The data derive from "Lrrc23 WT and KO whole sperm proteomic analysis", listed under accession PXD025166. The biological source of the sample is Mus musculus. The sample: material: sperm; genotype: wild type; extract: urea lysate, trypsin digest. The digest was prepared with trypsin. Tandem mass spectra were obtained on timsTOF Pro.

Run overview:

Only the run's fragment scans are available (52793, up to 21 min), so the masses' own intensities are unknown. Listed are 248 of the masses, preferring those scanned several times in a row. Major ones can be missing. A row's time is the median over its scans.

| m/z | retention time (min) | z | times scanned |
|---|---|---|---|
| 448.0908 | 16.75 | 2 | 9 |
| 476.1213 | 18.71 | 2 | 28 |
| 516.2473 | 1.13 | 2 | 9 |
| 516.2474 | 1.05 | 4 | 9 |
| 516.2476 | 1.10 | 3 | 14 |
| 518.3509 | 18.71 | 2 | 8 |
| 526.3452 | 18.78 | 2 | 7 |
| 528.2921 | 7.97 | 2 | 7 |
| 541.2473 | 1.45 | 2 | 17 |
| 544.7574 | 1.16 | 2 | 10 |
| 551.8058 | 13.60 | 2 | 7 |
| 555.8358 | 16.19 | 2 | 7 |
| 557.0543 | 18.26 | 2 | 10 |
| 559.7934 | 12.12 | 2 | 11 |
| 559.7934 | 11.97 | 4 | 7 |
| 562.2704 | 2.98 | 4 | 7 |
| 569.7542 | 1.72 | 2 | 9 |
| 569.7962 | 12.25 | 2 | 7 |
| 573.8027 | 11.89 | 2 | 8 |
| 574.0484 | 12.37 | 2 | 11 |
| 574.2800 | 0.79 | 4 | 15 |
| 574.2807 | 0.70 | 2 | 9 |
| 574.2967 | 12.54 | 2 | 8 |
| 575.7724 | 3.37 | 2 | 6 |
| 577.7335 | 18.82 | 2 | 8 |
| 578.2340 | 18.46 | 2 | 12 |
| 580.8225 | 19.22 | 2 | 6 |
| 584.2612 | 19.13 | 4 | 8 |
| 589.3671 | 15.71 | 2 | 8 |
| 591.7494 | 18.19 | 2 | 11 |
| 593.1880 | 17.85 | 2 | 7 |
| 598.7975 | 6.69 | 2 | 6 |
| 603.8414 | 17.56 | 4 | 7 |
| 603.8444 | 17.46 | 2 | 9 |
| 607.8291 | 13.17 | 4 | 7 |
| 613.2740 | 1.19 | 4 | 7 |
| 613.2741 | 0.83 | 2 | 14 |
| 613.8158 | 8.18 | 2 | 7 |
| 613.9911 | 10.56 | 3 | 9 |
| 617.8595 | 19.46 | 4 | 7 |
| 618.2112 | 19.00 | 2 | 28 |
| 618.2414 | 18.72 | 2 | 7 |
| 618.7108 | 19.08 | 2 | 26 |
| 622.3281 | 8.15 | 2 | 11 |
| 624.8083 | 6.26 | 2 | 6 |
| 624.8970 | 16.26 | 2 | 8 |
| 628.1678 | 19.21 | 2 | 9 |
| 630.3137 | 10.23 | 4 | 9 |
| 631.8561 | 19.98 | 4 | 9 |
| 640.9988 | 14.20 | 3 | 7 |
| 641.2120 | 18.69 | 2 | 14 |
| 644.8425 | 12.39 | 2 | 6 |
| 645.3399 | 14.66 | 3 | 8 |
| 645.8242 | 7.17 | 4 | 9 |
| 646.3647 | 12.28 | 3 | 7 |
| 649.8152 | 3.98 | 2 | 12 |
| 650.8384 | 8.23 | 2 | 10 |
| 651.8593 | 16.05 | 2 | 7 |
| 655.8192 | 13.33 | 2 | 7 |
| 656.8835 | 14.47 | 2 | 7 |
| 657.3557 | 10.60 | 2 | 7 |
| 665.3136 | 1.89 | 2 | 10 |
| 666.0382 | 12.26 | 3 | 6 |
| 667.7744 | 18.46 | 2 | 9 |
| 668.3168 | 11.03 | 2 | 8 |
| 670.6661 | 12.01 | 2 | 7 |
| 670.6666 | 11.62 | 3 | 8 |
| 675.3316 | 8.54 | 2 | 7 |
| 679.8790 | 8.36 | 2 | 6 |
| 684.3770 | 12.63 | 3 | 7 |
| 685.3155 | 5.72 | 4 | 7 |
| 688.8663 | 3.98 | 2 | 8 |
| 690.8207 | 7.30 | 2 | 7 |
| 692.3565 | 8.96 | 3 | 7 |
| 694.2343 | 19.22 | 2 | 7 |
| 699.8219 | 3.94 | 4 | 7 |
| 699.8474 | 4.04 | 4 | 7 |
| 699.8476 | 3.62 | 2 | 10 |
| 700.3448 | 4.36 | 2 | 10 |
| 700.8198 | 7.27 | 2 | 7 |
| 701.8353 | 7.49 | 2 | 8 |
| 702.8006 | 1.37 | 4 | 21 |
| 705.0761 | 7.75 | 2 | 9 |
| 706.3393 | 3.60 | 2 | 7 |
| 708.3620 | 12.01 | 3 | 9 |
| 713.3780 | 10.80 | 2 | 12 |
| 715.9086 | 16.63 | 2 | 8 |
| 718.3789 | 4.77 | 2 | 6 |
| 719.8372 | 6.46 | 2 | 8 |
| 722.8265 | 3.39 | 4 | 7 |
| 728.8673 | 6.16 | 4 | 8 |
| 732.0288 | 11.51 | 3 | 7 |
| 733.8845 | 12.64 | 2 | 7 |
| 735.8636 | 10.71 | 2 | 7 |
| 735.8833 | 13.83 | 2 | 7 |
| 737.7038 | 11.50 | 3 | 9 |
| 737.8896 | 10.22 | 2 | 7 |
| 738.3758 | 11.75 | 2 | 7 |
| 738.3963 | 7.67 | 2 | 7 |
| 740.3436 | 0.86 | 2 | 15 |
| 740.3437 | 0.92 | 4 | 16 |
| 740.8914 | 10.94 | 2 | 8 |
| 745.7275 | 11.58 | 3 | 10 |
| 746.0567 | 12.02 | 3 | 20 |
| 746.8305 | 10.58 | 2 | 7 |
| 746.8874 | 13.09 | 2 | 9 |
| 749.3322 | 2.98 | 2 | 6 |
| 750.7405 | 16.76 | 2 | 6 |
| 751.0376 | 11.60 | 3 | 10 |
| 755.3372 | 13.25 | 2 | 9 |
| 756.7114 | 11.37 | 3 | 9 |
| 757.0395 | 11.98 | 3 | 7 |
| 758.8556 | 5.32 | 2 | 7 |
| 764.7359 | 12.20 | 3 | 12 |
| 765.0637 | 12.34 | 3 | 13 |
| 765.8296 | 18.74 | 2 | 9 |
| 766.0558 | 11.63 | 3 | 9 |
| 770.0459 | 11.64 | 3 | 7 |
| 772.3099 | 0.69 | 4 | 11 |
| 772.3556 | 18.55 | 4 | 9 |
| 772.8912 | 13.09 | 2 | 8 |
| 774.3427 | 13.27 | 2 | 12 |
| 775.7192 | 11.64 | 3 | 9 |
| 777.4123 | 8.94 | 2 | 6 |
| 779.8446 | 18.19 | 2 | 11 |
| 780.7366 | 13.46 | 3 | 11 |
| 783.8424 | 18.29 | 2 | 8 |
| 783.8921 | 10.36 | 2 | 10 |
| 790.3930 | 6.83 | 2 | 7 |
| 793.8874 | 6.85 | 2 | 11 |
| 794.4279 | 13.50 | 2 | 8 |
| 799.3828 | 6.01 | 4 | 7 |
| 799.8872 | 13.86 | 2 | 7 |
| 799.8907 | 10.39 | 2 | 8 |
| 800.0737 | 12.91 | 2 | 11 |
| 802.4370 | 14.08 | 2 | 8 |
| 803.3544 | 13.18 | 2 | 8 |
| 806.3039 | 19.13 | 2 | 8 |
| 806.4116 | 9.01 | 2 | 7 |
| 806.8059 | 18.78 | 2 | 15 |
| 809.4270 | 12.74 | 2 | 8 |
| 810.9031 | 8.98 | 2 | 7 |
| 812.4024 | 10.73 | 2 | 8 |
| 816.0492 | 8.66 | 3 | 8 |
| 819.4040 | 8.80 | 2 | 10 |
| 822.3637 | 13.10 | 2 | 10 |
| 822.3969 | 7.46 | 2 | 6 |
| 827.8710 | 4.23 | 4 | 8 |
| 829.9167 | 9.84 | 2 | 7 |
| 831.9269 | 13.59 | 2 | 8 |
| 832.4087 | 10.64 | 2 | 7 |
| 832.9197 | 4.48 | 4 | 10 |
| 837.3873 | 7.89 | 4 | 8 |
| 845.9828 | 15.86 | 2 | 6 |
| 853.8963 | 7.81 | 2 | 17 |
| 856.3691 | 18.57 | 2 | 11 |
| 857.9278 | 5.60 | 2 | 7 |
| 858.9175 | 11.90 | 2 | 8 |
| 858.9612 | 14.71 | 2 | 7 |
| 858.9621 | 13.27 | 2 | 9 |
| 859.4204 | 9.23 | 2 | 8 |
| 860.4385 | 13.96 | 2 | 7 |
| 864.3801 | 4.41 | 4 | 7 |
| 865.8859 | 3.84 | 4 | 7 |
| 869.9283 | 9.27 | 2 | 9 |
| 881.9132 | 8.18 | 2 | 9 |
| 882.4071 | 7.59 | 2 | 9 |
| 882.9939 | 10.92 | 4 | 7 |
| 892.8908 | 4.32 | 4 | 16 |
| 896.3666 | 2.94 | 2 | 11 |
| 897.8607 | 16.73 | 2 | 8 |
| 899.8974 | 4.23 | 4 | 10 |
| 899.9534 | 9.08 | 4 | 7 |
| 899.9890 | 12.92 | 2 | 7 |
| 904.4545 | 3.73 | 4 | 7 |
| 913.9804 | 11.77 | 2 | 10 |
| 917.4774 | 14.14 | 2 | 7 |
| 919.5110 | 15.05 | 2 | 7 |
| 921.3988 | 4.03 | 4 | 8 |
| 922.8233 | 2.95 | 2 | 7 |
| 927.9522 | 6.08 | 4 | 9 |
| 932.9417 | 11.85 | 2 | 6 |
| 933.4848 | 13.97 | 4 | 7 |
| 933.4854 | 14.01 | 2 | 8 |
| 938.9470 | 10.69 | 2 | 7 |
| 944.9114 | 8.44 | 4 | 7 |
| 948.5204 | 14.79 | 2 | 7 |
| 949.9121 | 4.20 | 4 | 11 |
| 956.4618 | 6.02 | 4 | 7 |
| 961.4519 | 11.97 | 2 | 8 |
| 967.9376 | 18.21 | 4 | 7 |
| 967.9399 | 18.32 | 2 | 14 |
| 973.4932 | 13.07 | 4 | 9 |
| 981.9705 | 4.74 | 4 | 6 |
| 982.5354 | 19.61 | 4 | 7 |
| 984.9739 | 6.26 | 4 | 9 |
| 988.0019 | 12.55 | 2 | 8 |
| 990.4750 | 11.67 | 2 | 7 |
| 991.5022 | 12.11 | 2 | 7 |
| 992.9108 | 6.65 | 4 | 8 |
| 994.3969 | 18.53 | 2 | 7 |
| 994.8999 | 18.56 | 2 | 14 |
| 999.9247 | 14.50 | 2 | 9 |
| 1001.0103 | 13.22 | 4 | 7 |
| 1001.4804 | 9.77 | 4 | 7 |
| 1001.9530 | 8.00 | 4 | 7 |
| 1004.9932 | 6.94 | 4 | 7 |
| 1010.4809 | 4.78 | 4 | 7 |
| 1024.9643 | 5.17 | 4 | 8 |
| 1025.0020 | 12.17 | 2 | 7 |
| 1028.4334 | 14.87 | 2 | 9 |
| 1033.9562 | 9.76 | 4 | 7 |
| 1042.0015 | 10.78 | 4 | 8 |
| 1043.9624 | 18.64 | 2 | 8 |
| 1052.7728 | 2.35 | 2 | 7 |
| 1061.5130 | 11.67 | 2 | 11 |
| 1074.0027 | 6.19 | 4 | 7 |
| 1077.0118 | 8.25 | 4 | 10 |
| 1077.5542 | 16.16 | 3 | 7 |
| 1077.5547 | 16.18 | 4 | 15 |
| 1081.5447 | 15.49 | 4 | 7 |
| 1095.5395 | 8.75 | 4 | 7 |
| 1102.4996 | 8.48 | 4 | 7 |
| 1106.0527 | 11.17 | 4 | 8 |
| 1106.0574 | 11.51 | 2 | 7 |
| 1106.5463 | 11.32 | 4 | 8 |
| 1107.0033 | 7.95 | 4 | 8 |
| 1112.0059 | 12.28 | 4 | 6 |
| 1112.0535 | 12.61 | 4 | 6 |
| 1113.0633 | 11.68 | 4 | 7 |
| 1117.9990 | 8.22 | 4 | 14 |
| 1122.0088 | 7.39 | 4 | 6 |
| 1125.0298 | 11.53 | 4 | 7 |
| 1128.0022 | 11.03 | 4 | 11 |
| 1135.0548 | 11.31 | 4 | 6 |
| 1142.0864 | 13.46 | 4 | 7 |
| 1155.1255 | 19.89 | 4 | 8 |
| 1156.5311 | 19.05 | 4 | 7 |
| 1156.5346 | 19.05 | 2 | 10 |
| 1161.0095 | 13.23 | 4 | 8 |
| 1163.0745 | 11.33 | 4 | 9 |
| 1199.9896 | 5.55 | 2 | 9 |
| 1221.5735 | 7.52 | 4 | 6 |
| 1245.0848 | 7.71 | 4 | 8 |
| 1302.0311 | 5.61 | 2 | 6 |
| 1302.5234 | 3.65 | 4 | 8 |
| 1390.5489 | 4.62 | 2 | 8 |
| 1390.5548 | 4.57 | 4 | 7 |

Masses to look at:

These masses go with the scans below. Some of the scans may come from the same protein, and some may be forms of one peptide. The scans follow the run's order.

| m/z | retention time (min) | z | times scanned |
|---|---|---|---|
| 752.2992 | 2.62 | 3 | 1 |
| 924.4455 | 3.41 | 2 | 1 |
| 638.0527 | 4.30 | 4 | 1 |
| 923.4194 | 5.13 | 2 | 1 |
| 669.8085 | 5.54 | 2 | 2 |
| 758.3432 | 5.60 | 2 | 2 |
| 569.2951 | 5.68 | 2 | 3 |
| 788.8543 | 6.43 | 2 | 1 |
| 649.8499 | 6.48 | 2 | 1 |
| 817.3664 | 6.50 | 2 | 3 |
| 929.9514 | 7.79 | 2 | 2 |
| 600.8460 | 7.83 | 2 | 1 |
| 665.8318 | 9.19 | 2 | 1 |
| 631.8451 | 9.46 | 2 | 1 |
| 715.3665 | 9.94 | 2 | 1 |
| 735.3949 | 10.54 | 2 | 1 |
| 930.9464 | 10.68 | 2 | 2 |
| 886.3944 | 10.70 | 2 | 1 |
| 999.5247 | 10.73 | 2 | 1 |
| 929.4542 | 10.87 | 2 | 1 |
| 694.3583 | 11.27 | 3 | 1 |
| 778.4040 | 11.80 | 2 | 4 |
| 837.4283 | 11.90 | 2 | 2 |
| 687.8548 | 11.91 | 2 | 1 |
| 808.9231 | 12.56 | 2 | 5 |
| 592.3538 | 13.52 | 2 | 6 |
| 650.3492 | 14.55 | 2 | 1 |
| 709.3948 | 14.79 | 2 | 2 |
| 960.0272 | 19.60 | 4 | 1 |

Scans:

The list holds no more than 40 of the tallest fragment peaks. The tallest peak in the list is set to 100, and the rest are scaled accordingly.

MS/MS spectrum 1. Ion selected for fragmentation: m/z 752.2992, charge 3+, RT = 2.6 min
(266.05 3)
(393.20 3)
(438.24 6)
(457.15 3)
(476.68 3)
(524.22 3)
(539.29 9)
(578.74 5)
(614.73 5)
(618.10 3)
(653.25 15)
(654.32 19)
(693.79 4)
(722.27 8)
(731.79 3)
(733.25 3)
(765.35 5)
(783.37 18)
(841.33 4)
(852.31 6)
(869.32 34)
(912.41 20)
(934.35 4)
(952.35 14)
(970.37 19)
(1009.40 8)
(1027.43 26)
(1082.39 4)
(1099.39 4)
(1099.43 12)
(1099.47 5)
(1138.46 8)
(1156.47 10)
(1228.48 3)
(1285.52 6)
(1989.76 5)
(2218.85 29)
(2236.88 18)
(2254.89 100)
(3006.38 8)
Candidates, best first:
1) HQEEESETEEDEEDTPGHK: secure, 99%
From: Filaggrin-2 (FLG2, Q5D862, Homo sapiens), a common contaminant
Peak assignments: y4 = 438.24, b8-H2O 2+ = 476.68, b4 = 524.22, y5 = 539.29, y10 2+ = 578.74, b10 2+ = 614.73, b5 = 653.25, y6 = 654.32, y12 2+ = 693.79, b6-H2O = 722.27, y7-H2O = 765.35, y7 = 783.37, b7-NH3 = 852.31, b7 = 869.32, y8 = 912.41, b8-H2O = 952.35, b8 = 970.37, y9-H2O = 1009.40, y9 = 1027.43, b9-NH3 = 1082.39, b9 = 1099.43, y10-H2O = 1138.46, y10 = 1156.47, b10 = 1228.48, y11 = 1285.52, y17 = 1989.76, precursor = 2254.89

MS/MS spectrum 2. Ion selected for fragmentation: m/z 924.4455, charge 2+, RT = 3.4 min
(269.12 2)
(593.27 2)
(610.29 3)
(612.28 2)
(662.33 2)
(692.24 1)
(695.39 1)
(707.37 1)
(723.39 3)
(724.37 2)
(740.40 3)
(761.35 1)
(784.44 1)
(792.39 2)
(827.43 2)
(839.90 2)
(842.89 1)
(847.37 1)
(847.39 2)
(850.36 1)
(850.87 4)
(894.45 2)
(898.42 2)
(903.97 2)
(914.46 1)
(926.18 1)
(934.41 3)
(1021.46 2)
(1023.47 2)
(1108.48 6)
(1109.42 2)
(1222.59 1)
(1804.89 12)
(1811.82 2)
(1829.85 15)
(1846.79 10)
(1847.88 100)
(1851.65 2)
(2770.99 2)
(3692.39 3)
Candidates, best first:
1) LGRQGN(+0.98)LSSSGNQEGSQK: uncertain, 45%
2) LGRQ(+0.98)GNLSSSGNQEGSQK: outside chance, 30%
Localization is not certain.
From: Filaggrin-2 (FLG2, Q5D862, Homo sapiens), a common contaminant, if the peptide is right
Peak assignments for the leading candidate: b6-NH3 = 610.29, b7-NH3 = 723.39, b7 = 740.40, y15 2+ = 761.35, b8 = 827.43, b17-NH3 2+ = 842.89, y8 = 847.39, b9 = 914.46, y9 = 934.41, y10 = 1021.46, y11 = 1108.48, precursor = 1847.88

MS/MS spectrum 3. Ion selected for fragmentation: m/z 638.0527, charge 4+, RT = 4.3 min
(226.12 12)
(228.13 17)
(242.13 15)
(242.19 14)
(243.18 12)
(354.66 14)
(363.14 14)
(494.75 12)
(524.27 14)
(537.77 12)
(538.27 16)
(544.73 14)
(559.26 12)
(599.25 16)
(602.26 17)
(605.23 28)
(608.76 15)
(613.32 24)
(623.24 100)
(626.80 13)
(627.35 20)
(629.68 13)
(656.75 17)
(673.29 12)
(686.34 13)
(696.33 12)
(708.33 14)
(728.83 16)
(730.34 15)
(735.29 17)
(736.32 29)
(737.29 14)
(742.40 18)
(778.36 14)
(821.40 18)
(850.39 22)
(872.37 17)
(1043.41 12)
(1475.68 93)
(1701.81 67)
Candidates, best first:
1) TC(+57.02)HSHLLPQPQEDQHQDTHLK: uncertain, 60%
From: Dipeptidase 3 (Dpep3, Q9DA79), if the peptide is right
Peak assignments: y2-H2O = 242.19, y8-H2O 2+ = 494.75, b9 2+ = 537.77, b5-H2O = 605.23, y5 = 613.32, b5 = 623.24, b6 = 736.32, y12 = 1475.68

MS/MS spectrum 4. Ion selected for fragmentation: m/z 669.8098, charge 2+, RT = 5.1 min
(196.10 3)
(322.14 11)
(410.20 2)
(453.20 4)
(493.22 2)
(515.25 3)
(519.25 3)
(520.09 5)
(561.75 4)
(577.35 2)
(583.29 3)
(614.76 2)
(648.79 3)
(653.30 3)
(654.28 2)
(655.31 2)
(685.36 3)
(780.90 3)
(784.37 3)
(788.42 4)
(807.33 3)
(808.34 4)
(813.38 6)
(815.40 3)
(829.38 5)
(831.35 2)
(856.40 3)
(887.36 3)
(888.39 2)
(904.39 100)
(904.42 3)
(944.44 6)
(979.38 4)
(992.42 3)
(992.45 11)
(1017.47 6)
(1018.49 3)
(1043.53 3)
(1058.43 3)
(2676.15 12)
Candidates, best first:
1) SAYIPC(+57.02)QTQDR: favoured, 80%
From: Dipeptidase 3 (Dpep3, Q9DA79), if the peptide is right
Peak assignments: b3 = 322.14, y4 = 519.25, y6 = 807.33, y6 M+1 = 808.34, y7-NH3 = 887.36, y7 = 904.39, y8 = 1017.47

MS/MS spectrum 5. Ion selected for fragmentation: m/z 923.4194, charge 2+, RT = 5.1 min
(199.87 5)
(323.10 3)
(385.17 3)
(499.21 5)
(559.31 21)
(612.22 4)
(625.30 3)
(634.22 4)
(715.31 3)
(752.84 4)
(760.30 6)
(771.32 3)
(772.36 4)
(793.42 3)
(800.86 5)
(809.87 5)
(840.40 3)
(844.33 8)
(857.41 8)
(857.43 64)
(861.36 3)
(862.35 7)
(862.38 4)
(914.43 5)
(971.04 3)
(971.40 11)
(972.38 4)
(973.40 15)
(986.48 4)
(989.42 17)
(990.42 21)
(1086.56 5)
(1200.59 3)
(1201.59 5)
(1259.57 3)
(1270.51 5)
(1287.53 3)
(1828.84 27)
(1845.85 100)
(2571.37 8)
Candidates, best first:
1) NLDSSENTQPSNPDLSK: probable, 90%
From: Ankyrin repeat domain 48 (Ankrd48, D3Z4K0)
Peak assignments: b5-H2O = 499.21, y5 = 559.31, b7 = 760.30, y15-H2O 2+ = 800.86, y15 2+ = 809.87, y8-NH3 = 840.40, b8-NH3 = 844.33, y16-H2O 2+ = 857.41, y8 = 857.43, b8 = 861.36, precursor-H2O 2+ = 914.43, b9-H2O = 971.40, b9-NH3 = 972.38, b9 = 989.42, b9 M+1 = 990.42, y10 = 1086.56, y11 = 1200.59, b12-NH3 = 1270.51, b12 = 1287.53, precursor = 1845.85

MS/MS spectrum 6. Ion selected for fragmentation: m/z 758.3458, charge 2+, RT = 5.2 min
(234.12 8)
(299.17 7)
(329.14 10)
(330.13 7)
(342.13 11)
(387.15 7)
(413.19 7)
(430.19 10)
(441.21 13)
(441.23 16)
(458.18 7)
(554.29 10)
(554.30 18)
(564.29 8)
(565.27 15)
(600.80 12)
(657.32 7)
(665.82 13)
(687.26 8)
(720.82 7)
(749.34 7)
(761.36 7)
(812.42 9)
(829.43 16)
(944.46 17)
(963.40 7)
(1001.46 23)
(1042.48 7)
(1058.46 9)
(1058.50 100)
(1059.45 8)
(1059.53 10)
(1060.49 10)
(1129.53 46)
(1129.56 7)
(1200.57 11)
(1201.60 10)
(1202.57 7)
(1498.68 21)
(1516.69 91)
Candidates, best first:
1) GEEAAGGDQFIHER: secure, 99%
From: 5-hydroxymethyl-dUMP N-hydrolase (Dnph1, Q80VJ3)
Peak assignments: internal EEA = 330.13, b4 = 387.15, y3 = 441.21, y4 = 554.30, y10 2+ = 565.27, y11 2+ = 600.80, b8 = 687.26, y13-H2O 2+ = 720.82, precursor-H2O 2+ = 749.34, y6-NH3 = 812.42, y6 = 829.43, y7 = 944.46, y8 = 1001.46, y9 = 1058.50, y10 = 1129.53, y11 = 1200.57

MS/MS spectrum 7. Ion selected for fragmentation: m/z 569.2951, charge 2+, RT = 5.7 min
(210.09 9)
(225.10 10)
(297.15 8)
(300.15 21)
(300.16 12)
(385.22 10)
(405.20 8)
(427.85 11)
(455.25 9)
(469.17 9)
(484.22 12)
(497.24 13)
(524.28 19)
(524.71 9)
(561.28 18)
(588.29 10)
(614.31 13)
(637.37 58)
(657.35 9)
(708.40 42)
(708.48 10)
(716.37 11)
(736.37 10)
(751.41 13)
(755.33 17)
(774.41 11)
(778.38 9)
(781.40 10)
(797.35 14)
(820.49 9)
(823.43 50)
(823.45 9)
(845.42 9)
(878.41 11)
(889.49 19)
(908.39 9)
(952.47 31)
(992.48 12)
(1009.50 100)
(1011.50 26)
Candidates, best first:
1) KGEDALFTTR: secure, 99%
From: Translocation protein SEC62 (Sec62, Q8BU14)
Peak assignments: b3-H2O = 297.15, y4 = 524.28, b6 = 614.31, y5 = 637.37, y6 = 708.40, y7 = 823.43, y8 = 952.47, y9 = 1009.50

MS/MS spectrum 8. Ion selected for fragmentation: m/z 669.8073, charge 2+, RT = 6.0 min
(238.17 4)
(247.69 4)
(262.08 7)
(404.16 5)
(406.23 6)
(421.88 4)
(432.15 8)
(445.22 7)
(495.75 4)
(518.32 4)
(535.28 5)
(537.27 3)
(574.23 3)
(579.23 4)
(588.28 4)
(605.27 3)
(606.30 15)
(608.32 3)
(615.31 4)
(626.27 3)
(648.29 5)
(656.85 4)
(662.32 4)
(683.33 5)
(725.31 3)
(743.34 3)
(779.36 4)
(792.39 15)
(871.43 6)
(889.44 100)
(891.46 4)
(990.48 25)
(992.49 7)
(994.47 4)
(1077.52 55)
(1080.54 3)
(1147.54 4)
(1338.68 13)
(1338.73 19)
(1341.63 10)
Candidates, best first:
1) TC(+57.02)STPWAESATK: probable, 90%
From: Dipeptidase 3 (Dpep3, Q9DA79)
Peak assignments: b2 = 262.08, y4 = 406.23, b4-H2O = 432.15, y8 2+ = 445.22, y9 2+ = 495.75, y5 = 535.28, y6 = 606.30, y7 = 792.39, y8-H2O = 871.43, y8 = 889.44, y9 = 990.48, y10 = 1077.52

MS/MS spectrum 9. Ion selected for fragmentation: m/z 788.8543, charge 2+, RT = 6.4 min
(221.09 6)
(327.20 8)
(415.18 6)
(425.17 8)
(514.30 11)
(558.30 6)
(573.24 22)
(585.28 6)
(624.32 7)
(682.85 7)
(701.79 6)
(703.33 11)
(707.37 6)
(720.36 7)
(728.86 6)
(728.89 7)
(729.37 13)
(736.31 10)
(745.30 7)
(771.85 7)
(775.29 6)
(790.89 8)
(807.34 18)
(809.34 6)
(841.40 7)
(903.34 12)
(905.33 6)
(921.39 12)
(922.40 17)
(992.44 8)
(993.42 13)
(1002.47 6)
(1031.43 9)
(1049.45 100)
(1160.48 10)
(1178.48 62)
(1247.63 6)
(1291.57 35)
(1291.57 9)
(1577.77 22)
Candidates, best first:
1) GDLLEGANAYHC(+57.02)EK: secure, 99%
From: Ubiquitin carboxyl-terminal hydrolase 9X (Usp9x, P70398) (or a close relative)
Peak assignments: y4 = 573.24, b6 = 585.28, y5 = 736.31, y6 = 807.34, b9 = 841.40, y7 = 921.39, y8 = 992.44, y9-H2O = 1031.43, y9 = 1049.45, y10-H2O = 1160.48, y10 = 1178.48, y11 = 1291.57

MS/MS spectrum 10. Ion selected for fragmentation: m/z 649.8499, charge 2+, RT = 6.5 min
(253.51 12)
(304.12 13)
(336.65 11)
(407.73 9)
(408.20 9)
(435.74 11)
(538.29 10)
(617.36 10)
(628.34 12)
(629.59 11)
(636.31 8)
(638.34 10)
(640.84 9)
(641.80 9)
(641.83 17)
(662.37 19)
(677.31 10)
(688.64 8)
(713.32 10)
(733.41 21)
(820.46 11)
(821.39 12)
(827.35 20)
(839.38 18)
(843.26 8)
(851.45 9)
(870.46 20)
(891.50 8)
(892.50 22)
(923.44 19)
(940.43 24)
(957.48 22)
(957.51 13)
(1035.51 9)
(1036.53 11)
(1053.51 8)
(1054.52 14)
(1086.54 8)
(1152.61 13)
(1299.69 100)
Candidates, best first:
1) IDLSHASDTLVK: secure, 99%
From: Dipeptidase 3 (Dpep3, Q9DA79)
Peak assignments: internal SDT = 304.12, y8 2+ = 435.74, precursor-H2O 2+ = 640.84, y6 = 662.37, y7 = 733.41, b8-H2O = 821.39, b8 = 839.38, y8 = 870.46, b9 = 940.43, y9 = 957.51, b10-H2O = 1035.51, b10 = 1053.51, b11 = 1152.61

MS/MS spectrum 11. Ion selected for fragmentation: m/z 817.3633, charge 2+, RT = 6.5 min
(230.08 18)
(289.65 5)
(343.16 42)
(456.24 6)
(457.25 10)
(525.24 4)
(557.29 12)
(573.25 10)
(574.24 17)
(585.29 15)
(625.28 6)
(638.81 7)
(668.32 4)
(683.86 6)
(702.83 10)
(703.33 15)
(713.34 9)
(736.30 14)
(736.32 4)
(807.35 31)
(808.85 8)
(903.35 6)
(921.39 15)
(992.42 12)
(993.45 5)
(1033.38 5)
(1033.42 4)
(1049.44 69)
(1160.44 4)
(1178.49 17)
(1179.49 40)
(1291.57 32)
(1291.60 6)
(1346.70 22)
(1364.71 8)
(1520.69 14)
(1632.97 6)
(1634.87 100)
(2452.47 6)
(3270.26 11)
Relative to scan 9, the neutral mass is about 57.02 Da heavier. Recurring here: scan 9's y4, y5, y6, y7, y8, y9, y10 and y11.
Candidates, best first:
1) (+57.02)-GDLLEGANAYHC(+57.02)EK: favoured, 70%
From: Ubiquitin carboxyl-terminal hydrolase 9X (Usp9x, P70398) (or a close relative), if the peptide is right
Peak assignments: b2 = 230.08, b3 = 343.16, b4 = 456.24, a5 = 557.29, y4 = 573.25, b5 = 585.29, y12 2+ = 702.83, y12 2+ M+1 = 703.33, b7 = 713.34, y5 = 736.30, y6 = 807.35, precursor-NH3 2+ = 808.85, y7 = 921.39, y8 = 992.42, y9 = 1049.44, y10 = 1178.49, y11 = 1291.57

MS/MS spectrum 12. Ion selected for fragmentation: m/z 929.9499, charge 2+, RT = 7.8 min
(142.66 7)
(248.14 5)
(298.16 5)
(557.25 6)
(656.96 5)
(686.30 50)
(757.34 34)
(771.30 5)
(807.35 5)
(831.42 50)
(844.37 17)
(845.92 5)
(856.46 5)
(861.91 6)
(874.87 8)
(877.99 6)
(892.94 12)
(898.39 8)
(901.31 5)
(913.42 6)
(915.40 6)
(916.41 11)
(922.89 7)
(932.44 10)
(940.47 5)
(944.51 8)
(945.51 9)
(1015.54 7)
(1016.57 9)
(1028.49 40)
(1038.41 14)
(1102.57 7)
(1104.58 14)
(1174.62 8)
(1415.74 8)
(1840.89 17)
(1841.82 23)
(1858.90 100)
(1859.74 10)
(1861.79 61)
Candidates, best first:
1) QRSWSVSLASSHC(+57.02)PEK: probable, 90%
From: Shieldin complex subunit 3 (Shld3, Q9CZV2)
Peak assignments: y6 = 757.34, b7 = 831.42, y7 = 844.37, y8 = 915.40, b8 = 944.51, b8 M+1 = 945.51, b9 = 1015.54, y9 = 1028.49, b10 = 1102.57, precursor = 1858.90

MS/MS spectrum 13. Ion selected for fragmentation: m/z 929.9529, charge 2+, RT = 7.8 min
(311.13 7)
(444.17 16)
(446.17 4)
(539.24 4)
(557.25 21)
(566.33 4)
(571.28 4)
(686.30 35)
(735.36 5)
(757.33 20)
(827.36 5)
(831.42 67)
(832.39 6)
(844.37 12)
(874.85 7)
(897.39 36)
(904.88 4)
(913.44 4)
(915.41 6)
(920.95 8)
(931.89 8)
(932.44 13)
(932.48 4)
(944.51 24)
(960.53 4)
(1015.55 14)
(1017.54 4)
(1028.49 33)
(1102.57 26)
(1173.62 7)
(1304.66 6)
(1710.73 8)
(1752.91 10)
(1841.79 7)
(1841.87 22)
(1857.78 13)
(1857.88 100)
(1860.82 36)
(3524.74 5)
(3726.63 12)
Same precursor as scan 12 and at about the same time. The peaks in common include that scan's b7, b8, b9, b10, y6, y7, y8 and y9.
Candidates, best first:
1) QRSWSVSLASSHC(+57.02)PEK: probable, 90%
From: Shieldin complex subunit 3 (Shld3, Q9CZV2)
Peak assignments: y6 = 757.33, b7 = 831.42, y7 = 844.37, y8-H2O = 897.39, y8 = 915.41, precursor-H2O 2+ = 920.95, b8 = 944.51, b9 = 1015.55, y9 = 1028.49, b10 = 1102.57

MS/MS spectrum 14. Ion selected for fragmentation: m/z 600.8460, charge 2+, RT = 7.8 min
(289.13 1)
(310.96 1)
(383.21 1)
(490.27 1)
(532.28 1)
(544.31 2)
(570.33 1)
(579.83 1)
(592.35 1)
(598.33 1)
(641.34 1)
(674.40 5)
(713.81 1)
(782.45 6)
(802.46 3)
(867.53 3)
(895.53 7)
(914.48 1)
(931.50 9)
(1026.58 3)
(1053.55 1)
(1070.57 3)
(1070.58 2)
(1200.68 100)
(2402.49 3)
Candidates, best first:
1) LREQALALMR: secure, 99%
From: Dipeptidase 3 (Dpep3, Q9DA79)
Peak assignments: y2-NH3 = 289.13, b7-NH3 2+ = 383.21, y4 = 490.27, y9 2+ = 544.31, a5 = 570.33, precursor-NH3 2+ = 592.35, b5 = 598.33, y6 = 674.40, b7 = 782.45, y7 = 802.46, b8 = 895.53, y8-NH3 = 914.48, y8 = 931.50, b9 = 1026.58, y9-NH3 = 1070.58, precursor = 1200.68

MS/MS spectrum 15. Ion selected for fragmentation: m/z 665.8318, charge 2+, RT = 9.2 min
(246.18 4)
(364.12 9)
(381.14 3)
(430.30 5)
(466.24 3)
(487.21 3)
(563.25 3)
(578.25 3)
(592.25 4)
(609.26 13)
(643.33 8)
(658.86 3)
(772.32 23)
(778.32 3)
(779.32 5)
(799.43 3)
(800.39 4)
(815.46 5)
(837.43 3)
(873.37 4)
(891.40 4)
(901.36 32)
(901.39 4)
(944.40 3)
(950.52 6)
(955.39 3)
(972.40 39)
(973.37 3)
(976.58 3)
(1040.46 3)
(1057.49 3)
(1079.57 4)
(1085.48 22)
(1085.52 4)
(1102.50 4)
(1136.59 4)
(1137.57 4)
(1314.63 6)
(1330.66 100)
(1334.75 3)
Candidates, best first:
1) (+57.02)-HGEIDYEAIVK: favoured, 80%
2) H(+57.02)GEIDYEAIVK: outside chance, 10%
Localization is not certain.
From: 26S proteasome regulatory subunit 10B (Psmc6, P62334)
Peak assignments for the leading candidate: y2 = 246.18, y4 = 430.30, b5 = 609.26, b6 = 772.32, y7 = 837.43, a7 = 873.37, b7 = 901.36, y8 = 950.52, b8 = 972.40, a9 = 1057.49, y9 = 1079.57, b9 = 1085.48, y10 = 1136.59, precursor = 1330.66

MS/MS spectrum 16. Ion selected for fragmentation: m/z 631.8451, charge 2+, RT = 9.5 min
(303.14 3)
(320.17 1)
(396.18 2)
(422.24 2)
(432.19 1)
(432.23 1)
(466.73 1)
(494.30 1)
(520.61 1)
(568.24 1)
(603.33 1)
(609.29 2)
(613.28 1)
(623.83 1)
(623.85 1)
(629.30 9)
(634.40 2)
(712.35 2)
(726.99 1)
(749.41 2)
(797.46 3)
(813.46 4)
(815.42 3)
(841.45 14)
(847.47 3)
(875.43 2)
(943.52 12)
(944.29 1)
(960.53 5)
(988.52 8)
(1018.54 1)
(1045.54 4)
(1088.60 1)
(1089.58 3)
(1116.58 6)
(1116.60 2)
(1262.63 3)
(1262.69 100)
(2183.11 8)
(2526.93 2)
Candidates, best first:
1) YRPPDVLFGAK: secure, 99%
From: Cyclin-dependent kinase 5 (Cdk5, P49615)
Peak assignments: b2-NH3 = 303.14, b2 = 320.17, y4 = 422.24, b5 = 629.30, y6 = 634.40, y7 = 749.41, a7 = 813.46, b7 = 841.45, y9 = 943.52, a8 = 960.53, b8 = 988.52, b9 = 1045.54, b10 = 1116.58, precursor = 1262.69

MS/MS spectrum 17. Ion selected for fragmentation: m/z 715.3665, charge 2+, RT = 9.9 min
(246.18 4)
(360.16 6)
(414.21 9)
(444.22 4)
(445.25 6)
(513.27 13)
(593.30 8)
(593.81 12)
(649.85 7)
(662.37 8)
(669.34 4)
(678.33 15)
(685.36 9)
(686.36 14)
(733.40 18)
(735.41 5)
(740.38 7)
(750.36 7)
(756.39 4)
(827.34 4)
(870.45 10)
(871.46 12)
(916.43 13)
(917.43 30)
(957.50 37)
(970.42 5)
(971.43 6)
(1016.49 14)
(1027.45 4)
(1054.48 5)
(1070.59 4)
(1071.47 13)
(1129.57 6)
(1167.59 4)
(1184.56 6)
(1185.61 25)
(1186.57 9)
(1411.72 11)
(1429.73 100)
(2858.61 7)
Compared with scan 10, this peptide measures about 131.03 Da heavier. Recurring here: scan 10's y6, y7 and y9. Shifted by that mass: scan 10's b8 to 970.42 (b9 here), b9 to 1071.47 (b10 here), b10 to 1184.56 (b11 here).
Candidates, best first:
1) MIDLSHASDTLVK: secure, 99%
From: Dipeptidase 3 (Dpep3, Q9DA79)
Peak assignments: y2 = 246.18, b3 = 360.16, y11 2+ = 593.30, y12 2+ = 649.85, y6 = 662.37, y7 = 733.40, b7-H2O = 750.36, y9 = 957.50, b9 = 970.42, b9 M+1 = 971.43, y10 = 1070.59, b10 = 1071.47, y11-H2O = 1167.59, b11 = 1184.56, y11 = 1185.61, precursor = 1429.73

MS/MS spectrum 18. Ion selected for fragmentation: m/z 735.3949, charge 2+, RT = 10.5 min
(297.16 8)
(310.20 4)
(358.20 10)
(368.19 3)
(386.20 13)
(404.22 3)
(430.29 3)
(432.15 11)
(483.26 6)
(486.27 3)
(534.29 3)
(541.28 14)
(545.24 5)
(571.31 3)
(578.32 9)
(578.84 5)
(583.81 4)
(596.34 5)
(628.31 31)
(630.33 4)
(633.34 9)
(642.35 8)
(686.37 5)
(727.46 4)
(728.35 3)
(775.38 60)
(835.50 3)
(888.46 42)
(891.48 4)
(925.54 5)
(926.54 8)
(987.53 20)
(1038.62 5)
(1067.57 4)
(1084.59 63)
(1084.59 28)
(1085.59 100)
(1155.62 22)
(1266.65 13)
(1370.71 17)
Candidates, best first:
1) VSQAPVIFSHSAAR: secure, 99%
From: Dipeptidase 3 (Dpep3, Q9DA79) (or a close relative)
Peak assignments: a4 = 358.20, b4-H2O = 368.19, b4 = 386.20, y4 = 404.22, b5 = 483.26, y5 = 541.28, y11 2+ = 578.32, y6 = 628.31, y12-H2O 2+ = 633.34, y12 2+ = 642.35, y7 = 775.38, y8 = 888.46, y9 = 987.53, y10 = 1084.59, y11 = 1155.62, y12-NH3 = 1266.65, y13 = 1370.71

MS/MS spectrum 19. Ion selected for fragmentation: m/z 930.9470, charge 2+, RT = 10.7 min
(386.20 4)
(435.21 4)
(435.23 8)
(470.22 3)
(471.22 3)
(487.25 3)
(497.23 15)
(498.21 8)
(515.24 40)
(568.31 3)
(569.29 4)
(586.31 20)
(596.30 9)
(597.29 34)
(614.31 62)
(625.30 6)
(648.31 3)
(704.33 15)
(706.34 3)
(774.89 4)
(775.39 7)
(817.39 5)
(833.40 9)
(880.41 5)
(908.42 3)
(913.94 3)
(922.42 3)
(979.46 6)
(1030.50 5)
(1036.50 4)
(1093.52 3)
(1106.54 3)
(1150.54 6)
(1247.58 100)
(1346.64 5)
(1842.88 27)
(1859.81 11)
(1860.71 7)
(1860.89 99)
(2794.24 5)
Candidates, best first:
1) (+57.02)-GLGTEVPGNFQGPDPYR: favoured, 65%
From: Transmembrane protein 205 (Tmem205, Q91XE8), if the peptide is right
Peak assignments: b4 = 386.20, y3 = 435.23, a5 = 487.25, b5-H2O = 497.23, b5 = 515.24, b6-H2O = 596.30, b6 = 614.31, y6 = 704.33, y15 2+ = 817.39, precursor-NH3 2+ = 922.42, y8 = 979.46, y9 = 1093.52, y10 = 1150.54, y11 = 1247.58, y12 = 1346.64, precursor = 1860.89

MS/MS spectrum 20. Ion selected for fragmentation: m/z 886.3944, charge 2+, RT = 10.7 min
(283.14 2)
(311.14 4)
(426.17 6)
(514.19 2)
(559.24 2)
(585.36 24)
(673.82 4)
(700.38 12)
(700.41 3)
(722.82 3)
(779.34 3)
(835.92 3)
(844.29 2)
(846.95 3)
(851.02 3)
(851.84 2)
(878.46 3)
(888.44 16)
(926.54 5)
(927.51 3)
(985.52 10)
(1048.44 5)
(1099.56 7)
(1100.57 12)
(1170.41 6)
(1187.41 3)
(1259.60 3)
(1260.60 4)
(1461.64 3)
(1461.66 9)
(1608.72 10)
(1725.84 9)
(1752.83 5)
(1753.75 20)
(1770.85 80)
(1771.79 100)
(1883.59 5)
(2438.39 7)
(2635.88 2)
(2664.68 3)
Candidates, best first:
1) YFDSC(+57.02)NGDLDPEIVK: secure, 99%
From: Cyclin-dependent kinase 5 (Cdk5, P49615)
Peak assignments: b2 = 311.14, b3 = 426.17, y5 = 585.36, y12 2+ = 673.82, y6 = 700.38, y13-NH3 2+ = 722.82, b7 = 844.29, y9 = 985.52, y10 = 1099.56, b10-NH3 = 1170.41, b10 = 1187.41, y11 = 1259.60, y13 = 1461.64, y14 = 1608.72

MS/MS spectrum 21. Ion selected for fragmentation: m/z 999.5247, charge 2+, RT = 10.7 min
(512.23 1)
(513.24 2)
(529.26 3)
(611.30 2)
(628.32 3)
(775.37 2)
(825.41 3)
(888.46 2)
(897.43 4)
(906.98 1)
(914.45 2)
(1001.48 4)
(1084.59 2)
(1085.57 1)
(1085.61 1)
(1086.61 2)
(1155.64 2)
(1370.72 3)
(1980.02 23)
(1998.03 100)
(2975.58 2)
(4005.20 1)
Candidates, best first:
1) (+57.02)-QTLEVSQAPVIFSHSAAR: outside chance, 35%
From: Dipeptidase 3 (Dpep3, Q9DA79), if the peptide is right
Peak assignments: b4-NH3 = 512.23, b4 = 529.26, b5-NH3 = 611.30, y6 = 628.32, y7 = 775.37, b7-H2O = 825.41, y8 = 888.46, b8-NH3 = 897.43, y17 2+ = 906.98, b8 = 914.45, y10 = 1084.59, y11 = 1155.64, b12 = 1370.72, precursor = 1998.03

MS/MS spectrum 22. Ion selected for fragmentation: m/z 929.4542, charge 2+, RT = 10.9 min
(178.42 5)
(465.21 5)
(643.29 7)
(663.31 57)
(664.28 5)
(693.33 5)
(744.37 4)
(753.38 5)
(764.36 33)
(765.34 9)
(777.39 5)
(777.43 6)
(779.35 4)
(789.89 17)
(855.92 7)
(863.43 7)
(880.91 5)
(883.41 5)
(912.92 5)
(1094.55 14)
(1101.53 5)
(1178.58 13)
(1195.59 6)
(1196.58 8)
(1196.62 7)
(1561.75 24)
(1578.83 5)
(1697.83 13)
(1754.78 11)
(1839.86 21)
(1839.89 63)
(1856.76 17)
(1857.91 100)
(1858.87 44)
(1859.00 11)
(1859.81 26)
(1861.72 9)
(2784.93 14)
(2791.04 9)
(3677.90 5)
Candidates, best first:
1) QLASEDISHITPTQGFN: probable, 90%
From: ADP-ribosylation factor-like protein 3 (Arl3, Q9WUL7)
Peak assignments: y4 = 465.21, y6 = 663.31, y7 = 764.36, b15 2+ = 789.89, b16 2+ = 863.43, b10 = 1094.55, y10 = 1101.53, b11-NH3 = 1178.58, b11 = 1195.59, y11-H2O = 1196.62, b15-NH3 = 1561.75, precursor = 1857.91

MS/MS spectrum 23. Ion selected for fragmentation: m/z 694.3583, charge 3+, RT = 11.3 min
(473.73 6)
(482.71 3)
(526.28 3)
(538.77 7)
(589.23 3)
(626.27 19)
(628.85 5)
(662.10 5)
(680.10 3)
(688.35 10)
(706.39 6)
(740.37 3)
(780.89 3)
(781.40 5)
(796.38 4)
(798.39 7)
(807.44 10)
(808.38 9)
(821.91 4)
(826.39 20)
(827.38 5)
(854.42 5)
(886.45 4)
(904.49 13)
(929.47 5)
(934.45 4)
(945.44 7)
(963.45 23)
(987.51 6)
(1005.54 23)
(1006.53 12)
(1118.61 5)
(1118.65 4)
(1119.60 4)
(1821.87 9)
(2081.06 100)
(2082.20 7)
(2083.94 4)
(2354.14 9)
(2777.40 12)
Candidates, best first:
1) QLASEDIS(-18.01)HITPTQGFNIK: outside chance, 20%
2) QLAS(-18.01)EDISHITPTQGFNIK: outside chance, 20%
3) QLASED(-18.01)ISHITPTQGFNIK: outside chance, 15%
4) QLASE(-18.01)DISHITPTQGFNIK: outside chance, 15%
Localization is not certain.
From: ADP-ribosylation factor-like protein 3 (Arl3, Q9WUL7), if the peptide is right
Peak assignments for the leading candidate: b10 2+ = 538.77, b6-H2O = 626.27, b13 2+ = 688.35, y6 = 706.39, b15 2+ = 780.89, y7 = 807.44, b8-H2O = 808.38, b8 = 826.39, b16 2+ = 854.42, y8 = 904.49, b9-H2O = 945.44, b9 = 963.45, y9 = 1005.54, y10 = 1118.61, b17 = 1821.87, precursor = 2081.06

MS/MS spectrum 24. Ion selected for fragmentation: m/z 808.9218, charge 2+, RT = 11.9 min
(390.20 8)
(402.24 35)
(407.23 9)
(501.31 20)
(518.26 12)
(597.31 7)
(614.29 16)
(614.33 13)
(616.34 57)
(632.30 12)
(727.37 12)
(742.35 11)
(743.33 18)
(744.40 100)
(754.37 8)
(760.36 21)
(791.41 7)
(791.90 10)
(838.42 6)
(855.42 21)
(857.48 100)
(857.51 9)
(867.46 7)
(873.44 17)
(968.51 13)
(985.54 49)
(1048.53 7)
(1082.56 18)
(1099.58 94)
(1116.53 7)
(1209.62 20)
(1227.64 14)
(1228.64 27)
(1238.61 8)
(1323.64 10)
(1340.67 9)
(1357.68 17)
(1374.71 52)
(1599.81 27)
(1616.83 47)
Candidates, best first:
1) ELFQNQLQDVNLR: secure, 99%
From: Dipeptidase 3 (Dpep3, Q9DA79)
Peak assignments: b3 = 390.20, y3 = 402.24, y4 = 501.31, b4 = 518.26, b5-H2O = 614.29, y10 2+ = 614.33, y5 = 616.34, b5 = 632.30, y6-NH3 = 727.37, b6-H2O = 742.35, b6-NH3 = 743.33, y6 = 744.40, b6 = 760.36, b7-H2O = 855.42, y7 = 857.48, b7 = 873.44, y8-NH3 = 968.51, y8 = 985.54, y9-NH3 = 1082.56, y9 = 1099.58, b9 = 1116.53, y10-H2O = 1209.62, y10 = 1227.64, y11-NH3 = 1357.68, y11 = 1374.71, precursor = 1616.83

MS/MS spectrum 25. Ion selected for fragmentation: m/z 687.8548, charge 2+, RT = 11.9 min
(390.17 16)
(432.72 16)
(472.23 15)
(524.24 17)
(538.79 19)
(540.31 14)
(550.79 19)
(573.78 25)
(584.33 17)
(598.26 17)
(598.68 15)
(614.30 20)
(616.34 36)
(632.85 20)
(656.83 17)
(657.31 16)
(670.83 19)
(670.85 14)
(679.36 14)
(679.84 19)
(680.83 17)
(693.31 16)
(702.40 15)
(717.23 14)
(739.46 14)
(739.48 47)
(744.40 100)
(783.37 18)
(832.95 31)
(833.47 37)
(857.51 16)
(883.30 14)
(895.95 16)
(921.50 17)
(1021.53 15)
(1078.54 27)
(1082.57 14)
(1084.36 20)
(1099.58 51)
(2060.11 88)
Compared with scan 24, the neutral mass is about 242.13 Da lighter. Shared peaks include scan 24's y5, y6 and y9. Moved by the same mass: scan 24's b5 to 390.17 (b3 here).
Candidates, best first:
1) FQNQLQDVNLR: favoured, 75%
From: Dipeptidase 3 (Dpep3, Q9DA79), if the peptide is right
Peak assignments: b3 = 390.17, b5-NH3 = 614.30, y5 = 616.34, y6 = 744.40, y9-NH3 = 1082.57, y9 = 1099.58

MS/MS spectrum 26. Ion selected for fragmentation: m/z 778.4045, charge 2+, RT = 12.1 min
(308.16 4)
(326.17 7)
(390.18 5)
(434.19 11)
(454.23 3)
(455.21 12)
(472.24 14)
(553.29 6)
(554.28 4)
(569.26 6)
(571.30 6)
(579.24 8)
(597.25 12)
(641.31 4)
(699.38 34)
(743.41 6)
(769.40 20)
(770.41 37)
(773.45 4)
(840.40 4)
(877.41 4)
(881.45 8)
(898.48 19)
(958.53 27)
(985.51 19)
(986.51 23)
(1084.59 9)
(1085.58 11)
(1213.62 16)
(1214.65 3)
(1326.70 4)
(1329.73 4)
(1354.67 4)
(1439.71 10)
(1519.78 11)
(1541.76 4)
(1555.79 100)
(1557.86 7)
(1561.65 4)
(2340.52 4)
Candidates, best first:
1) QTLEVSQAPVIFSH: secure, 99%
From: Dipeptidase 3 (Dpep3, Q9DA79)
Peak assignments: b3-NH3 = 326.17, y3 = 390.18, b4-H2O = 454.23, b4-NH3 = 455.21, b4 = 472.24, b5-H2O = 553.29, b5-NH3 = 554.28, b5 = 571.30, b6-NH3 = 641.31, y6 = 699.38, precursor-H2O 2+ = 769.40, y7 = 770.41, b8-NH3 = 840.40, y8-NH3 = 881.45, y8 = 898.48, y9 = 985.51, y9 M+1 = 986.51, y10 = 1084.59, y11 = 1213.62, y12 = 1326.70

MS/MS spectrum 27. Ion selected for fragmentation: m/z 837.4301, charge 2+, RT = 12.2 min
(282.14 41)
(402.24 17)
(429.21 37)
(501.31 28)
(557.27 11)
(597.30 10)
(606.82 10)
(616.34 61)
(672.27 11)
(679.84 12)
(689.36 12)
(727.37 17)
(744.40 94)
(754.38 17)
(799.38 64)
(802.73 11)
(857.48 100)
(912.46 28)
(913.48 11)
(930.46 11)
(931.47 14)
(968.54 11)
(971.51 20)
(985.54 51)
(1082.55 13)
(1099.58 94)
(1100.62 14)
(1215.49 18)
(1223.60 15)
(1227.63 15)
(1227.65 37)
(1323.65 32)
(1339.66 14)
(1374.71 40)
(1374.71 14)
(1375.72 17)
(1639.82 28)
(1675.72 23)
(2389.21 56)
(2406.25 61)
Candidates, best first:
1) E(+57.02)LFQNQLQDVNLR: uncertain, 45%
2) (+57.02)-ELFQNQLQDVNLR: outside chance, 15%
Localization is not certain.
From: Dipeptidase 3 (Dpep3, Q9DA79), if the peptide is right
Peak assignments for the leading candidate: b2-H2O = 282.14, y3 = 402.24, b3-H2O = 429.21, y4 = 501.31, b4-H2O = 557.27, y5 = 616.34, y6-NH3 = 727.37, y6 = 744.40, b6-H2O = 799.38, y7 = 857.48, b7-H2O = 912.46, b7 = 930.46, y8 = 985.54, y9-NH3 = 1082.55, y9 = 1099.58, y10 = 1227.65, y11 = 1374.71, y11 M+1 = 1375.72

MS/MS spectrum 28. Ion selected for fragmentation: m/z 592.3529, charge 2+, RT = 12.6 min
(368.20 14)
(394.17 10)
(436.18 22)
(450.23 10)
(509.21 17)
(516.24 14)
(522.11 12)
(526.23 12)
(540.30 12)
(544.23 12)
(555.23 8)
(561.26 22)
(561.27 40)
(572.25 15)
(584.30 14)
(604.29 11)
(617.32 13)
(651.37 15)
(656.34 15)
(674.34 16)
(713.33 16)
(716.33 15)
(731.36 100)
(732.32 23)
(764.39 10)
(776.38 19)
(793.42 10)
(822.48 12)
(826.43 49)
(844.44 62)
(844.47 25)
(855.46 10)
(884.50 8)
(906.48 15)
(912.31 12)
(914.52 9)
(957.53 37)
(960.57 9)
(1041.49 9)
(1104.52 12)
Candidates, best first:
1) ILLLGLD(+57.02)NAGK: favoured, 65%
From: ADP-ribosylation factor-like protein 3 (Arl3, Q9WUL7) (or a close relative), if the peptide is right
Peak assignments: y5-NH3 = 544.23, y5 = 561.26, y6 = 674.34, y7 = 731.36, y8-H2O = 826.43, y8 = 844.44, y9 = 957.53

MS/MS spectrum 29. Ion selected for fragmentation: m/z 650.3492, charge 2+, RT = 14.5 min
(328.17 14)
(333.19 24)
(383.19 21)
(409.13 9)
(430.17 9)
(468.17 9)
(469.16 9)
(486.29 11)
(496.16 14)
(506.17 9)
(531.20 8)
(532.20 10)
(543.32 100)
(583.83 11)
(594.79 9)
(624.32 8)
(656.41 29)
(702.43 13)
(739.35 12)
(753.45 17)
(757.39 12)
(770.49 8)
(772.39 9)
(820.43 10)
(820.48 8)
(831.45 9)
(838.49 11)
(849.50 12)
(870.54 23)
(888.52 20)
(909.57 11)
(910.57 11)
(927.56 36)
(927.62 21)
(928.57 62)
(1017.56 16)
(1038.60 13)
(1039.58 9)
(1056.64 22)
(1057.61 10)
Candidates, best first:
1) DQEGTLLPLWK: secure, 99%
From: Dynein axonemal intermediate chain 1 (Dnai1, Q8C0M8)
Peak assignments: y2 = 333.19, b5 = 531.20, y4 = 543.32, y10-H2O 2+ = 583.83, y5 = 656.41, b7-H2O = 739.35, y7 = 870.54, y8-H2O = 909.57, y8 = 927.56, y9-H2O = 1038.60, y9-NH3 = 1039.58

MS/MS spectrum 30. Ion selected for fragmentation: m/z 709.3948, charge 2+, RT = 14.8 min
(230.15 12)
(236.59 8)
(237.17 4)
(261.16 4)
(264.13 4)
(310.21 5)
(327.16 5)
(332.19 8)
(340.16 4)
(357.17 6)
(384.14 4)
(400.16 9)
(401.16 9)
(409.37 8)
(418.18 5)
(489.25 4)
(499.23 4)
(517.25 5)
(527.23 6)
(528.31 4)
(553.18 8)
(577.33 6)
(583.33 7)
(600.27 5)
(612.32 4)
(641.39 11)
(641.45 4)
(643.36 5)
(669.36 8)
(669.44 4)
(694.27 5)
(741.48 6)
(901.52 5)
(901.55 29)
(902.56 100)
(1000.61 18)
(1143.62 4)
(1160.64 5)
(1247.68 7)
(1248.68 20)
Candidates, best first:
1) (+57.02)-LSC(+57.02)VPVLIFANK: probable, 85%
From: ADP-ribosylation factor-like protein 3 (Arl3, Q9WUL7)
Peak assignments: a2 = 230.15, y2 = 261.16, internal PVL = 310.21, y3 = 332.19, b3-H2O = 400.16, b3 = 418.18, a4 = 489.25, b4-H2O = 499.23, b4 = 517.25, y8 = 901.55, y9 = 1000.61, y10-NH3 = 1143.62, y10 = 1160.64, y11 = 1247.68

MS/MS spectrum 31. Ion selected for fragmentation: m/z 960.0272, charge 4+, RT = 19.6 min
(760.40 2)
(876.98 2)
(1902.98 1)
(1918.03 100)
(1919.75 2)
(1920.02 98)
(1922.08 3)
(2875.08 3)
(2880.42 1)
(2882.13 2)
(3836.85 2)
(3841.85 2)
Candidates, best first: not identified

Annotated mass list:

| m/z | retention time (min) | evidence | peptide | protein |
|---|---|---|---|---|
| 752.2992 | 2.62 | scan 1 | HQEEESETEEDEEDTPGHK | FLG2 of Homo sapiens, a contaminant |
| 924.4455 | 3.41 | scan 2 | LGRQGN(+0.98)LSSSGNQEGSQK (only a guess) | FLG2 of Homo sapiens, a contaminant, if the peptide is right |
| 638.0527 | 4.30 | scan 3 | TC(+57.02)HSHLLPQPQEDQHQDTHLK (uncertain) | Dpep3, if the peptide is right |
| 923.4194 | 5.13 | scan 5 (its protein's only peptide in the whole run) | NLDSSENTQPSNPDLSK | Ankrd48 (rests on one peptide) |
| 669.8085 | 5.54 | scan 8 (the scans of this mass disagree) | TC(+57.02)STPWAESATK | Dpep3 |
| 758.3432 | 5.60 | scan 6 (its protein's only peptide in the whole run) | GEEAAGGDQFIHER | Dnph1 (rests on one peptide) |
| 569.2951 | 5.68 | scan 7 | KGEDALFTTR | Sec62 |
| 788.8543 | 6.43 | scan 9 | GDLLEGANAYHC(+57.02)EK | Usp9x (or a close relative) |
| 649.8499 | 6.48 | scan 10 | IDLSHASDTLVK | Dpep3 |
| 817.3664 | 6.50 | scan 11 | (+57.02)-GDLLEGANAYHC(+57.02)EK (uncertain) | Usp9x (or a close relative), if the peptide is right |
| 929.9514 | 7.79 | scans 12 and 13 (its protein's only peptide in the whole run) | QRSWSVSLASSHC(+57.02)PEK | Shld3 (rests on one peptide) |
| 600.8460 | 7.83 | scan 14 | LREQALALMR | Dpep3 |
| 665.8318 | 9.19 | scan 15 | (+57.02)-HGEIDYEAIVK (site uncertain) | Psmc6 |
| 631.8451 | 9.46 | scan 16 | YRPPDVLFGAK | Cdk5 |
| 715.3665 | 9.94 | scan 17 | MIDLSHASDTLVK | Dpep3 |
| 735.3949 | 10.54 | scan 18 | VSQAPVIFSHSAAR | Dpep3 (or a close relative) |
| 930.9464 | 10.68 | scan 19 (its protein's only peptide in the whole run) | (+57.02)-GLGTEVPGNFQGPDPYR (uncertain) | Tmem205, if the peptide is right (rests on one peptide) |
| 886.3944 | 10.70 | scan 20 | YFDSC(+57.02)NGDLDPEIVK | Cdk5 |
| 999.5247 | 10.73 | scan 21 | (+57.02)-QTLEVSQAPVIFSHSAAR (only a guess) | Dpep3, if the peptide is right |
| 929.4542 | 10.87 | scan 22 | QLASEDISHITPTQGFN | Arl3 |
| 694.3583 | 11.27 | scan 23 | QLASEDIS(-18.01)HITPTQGFNIK (only a guess) | Arl3, if the peptide is right |
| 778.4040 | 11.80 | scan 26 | QTLEVSQAPVIFSH | Dpep3 |
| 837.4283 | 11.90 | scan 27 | E(+57.02)LFQNQLQDVNLR (only a guess) | Dpep3, if the peptide is right |
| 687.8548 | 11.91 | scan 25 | FQNQLQDVNLR (uncertain) | Dpep3, if the peptide is right |
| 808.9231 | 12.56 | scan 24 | ELFQNQLQDVNLR | Dpep3 |
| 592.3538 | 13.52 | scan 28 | ILLLGLD(+57.02)NAGK (uncertain) | Arl3 (or a close relative), if the peptide is right |
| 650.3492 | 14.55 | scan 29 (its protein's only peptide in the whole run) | DQEGTLLPLWK | Dnai1 (rests on one peptide) |
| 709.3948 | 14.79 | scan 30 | (+57.02)-LSC(+57.02)VPVLIFANK | Arl3 |
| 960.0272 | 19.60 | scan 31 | no label | - |

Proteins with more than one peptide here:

- Scans 8, 10, 14, 17, 18, 24 and 26: 7 peptides of Dipeptidase 3 (Dpep3, Q9DA79). These scans cover residues 77-86, 103-115, 221-232 and 261-291 of its 493 residues. 1 of the peptides could also come from a close relative. Scans 3, 4, 21, 25 and 27 may belong here too.
- Scans 16 and 20: 2 peptides of Cyclin-dependent kinase 5 (Cdk5, P49615). These scans cover residues 90-104 and 167-177 of its 292 residues.
- Scans 22 and 30: 2 peptides of ADP-ribosylation factor-like protein 3 (Arl3, Q9WUL7). These scans cover residues 36-52 and 116-127 of its 182 residues. Scans 23 and 28 may belong here too.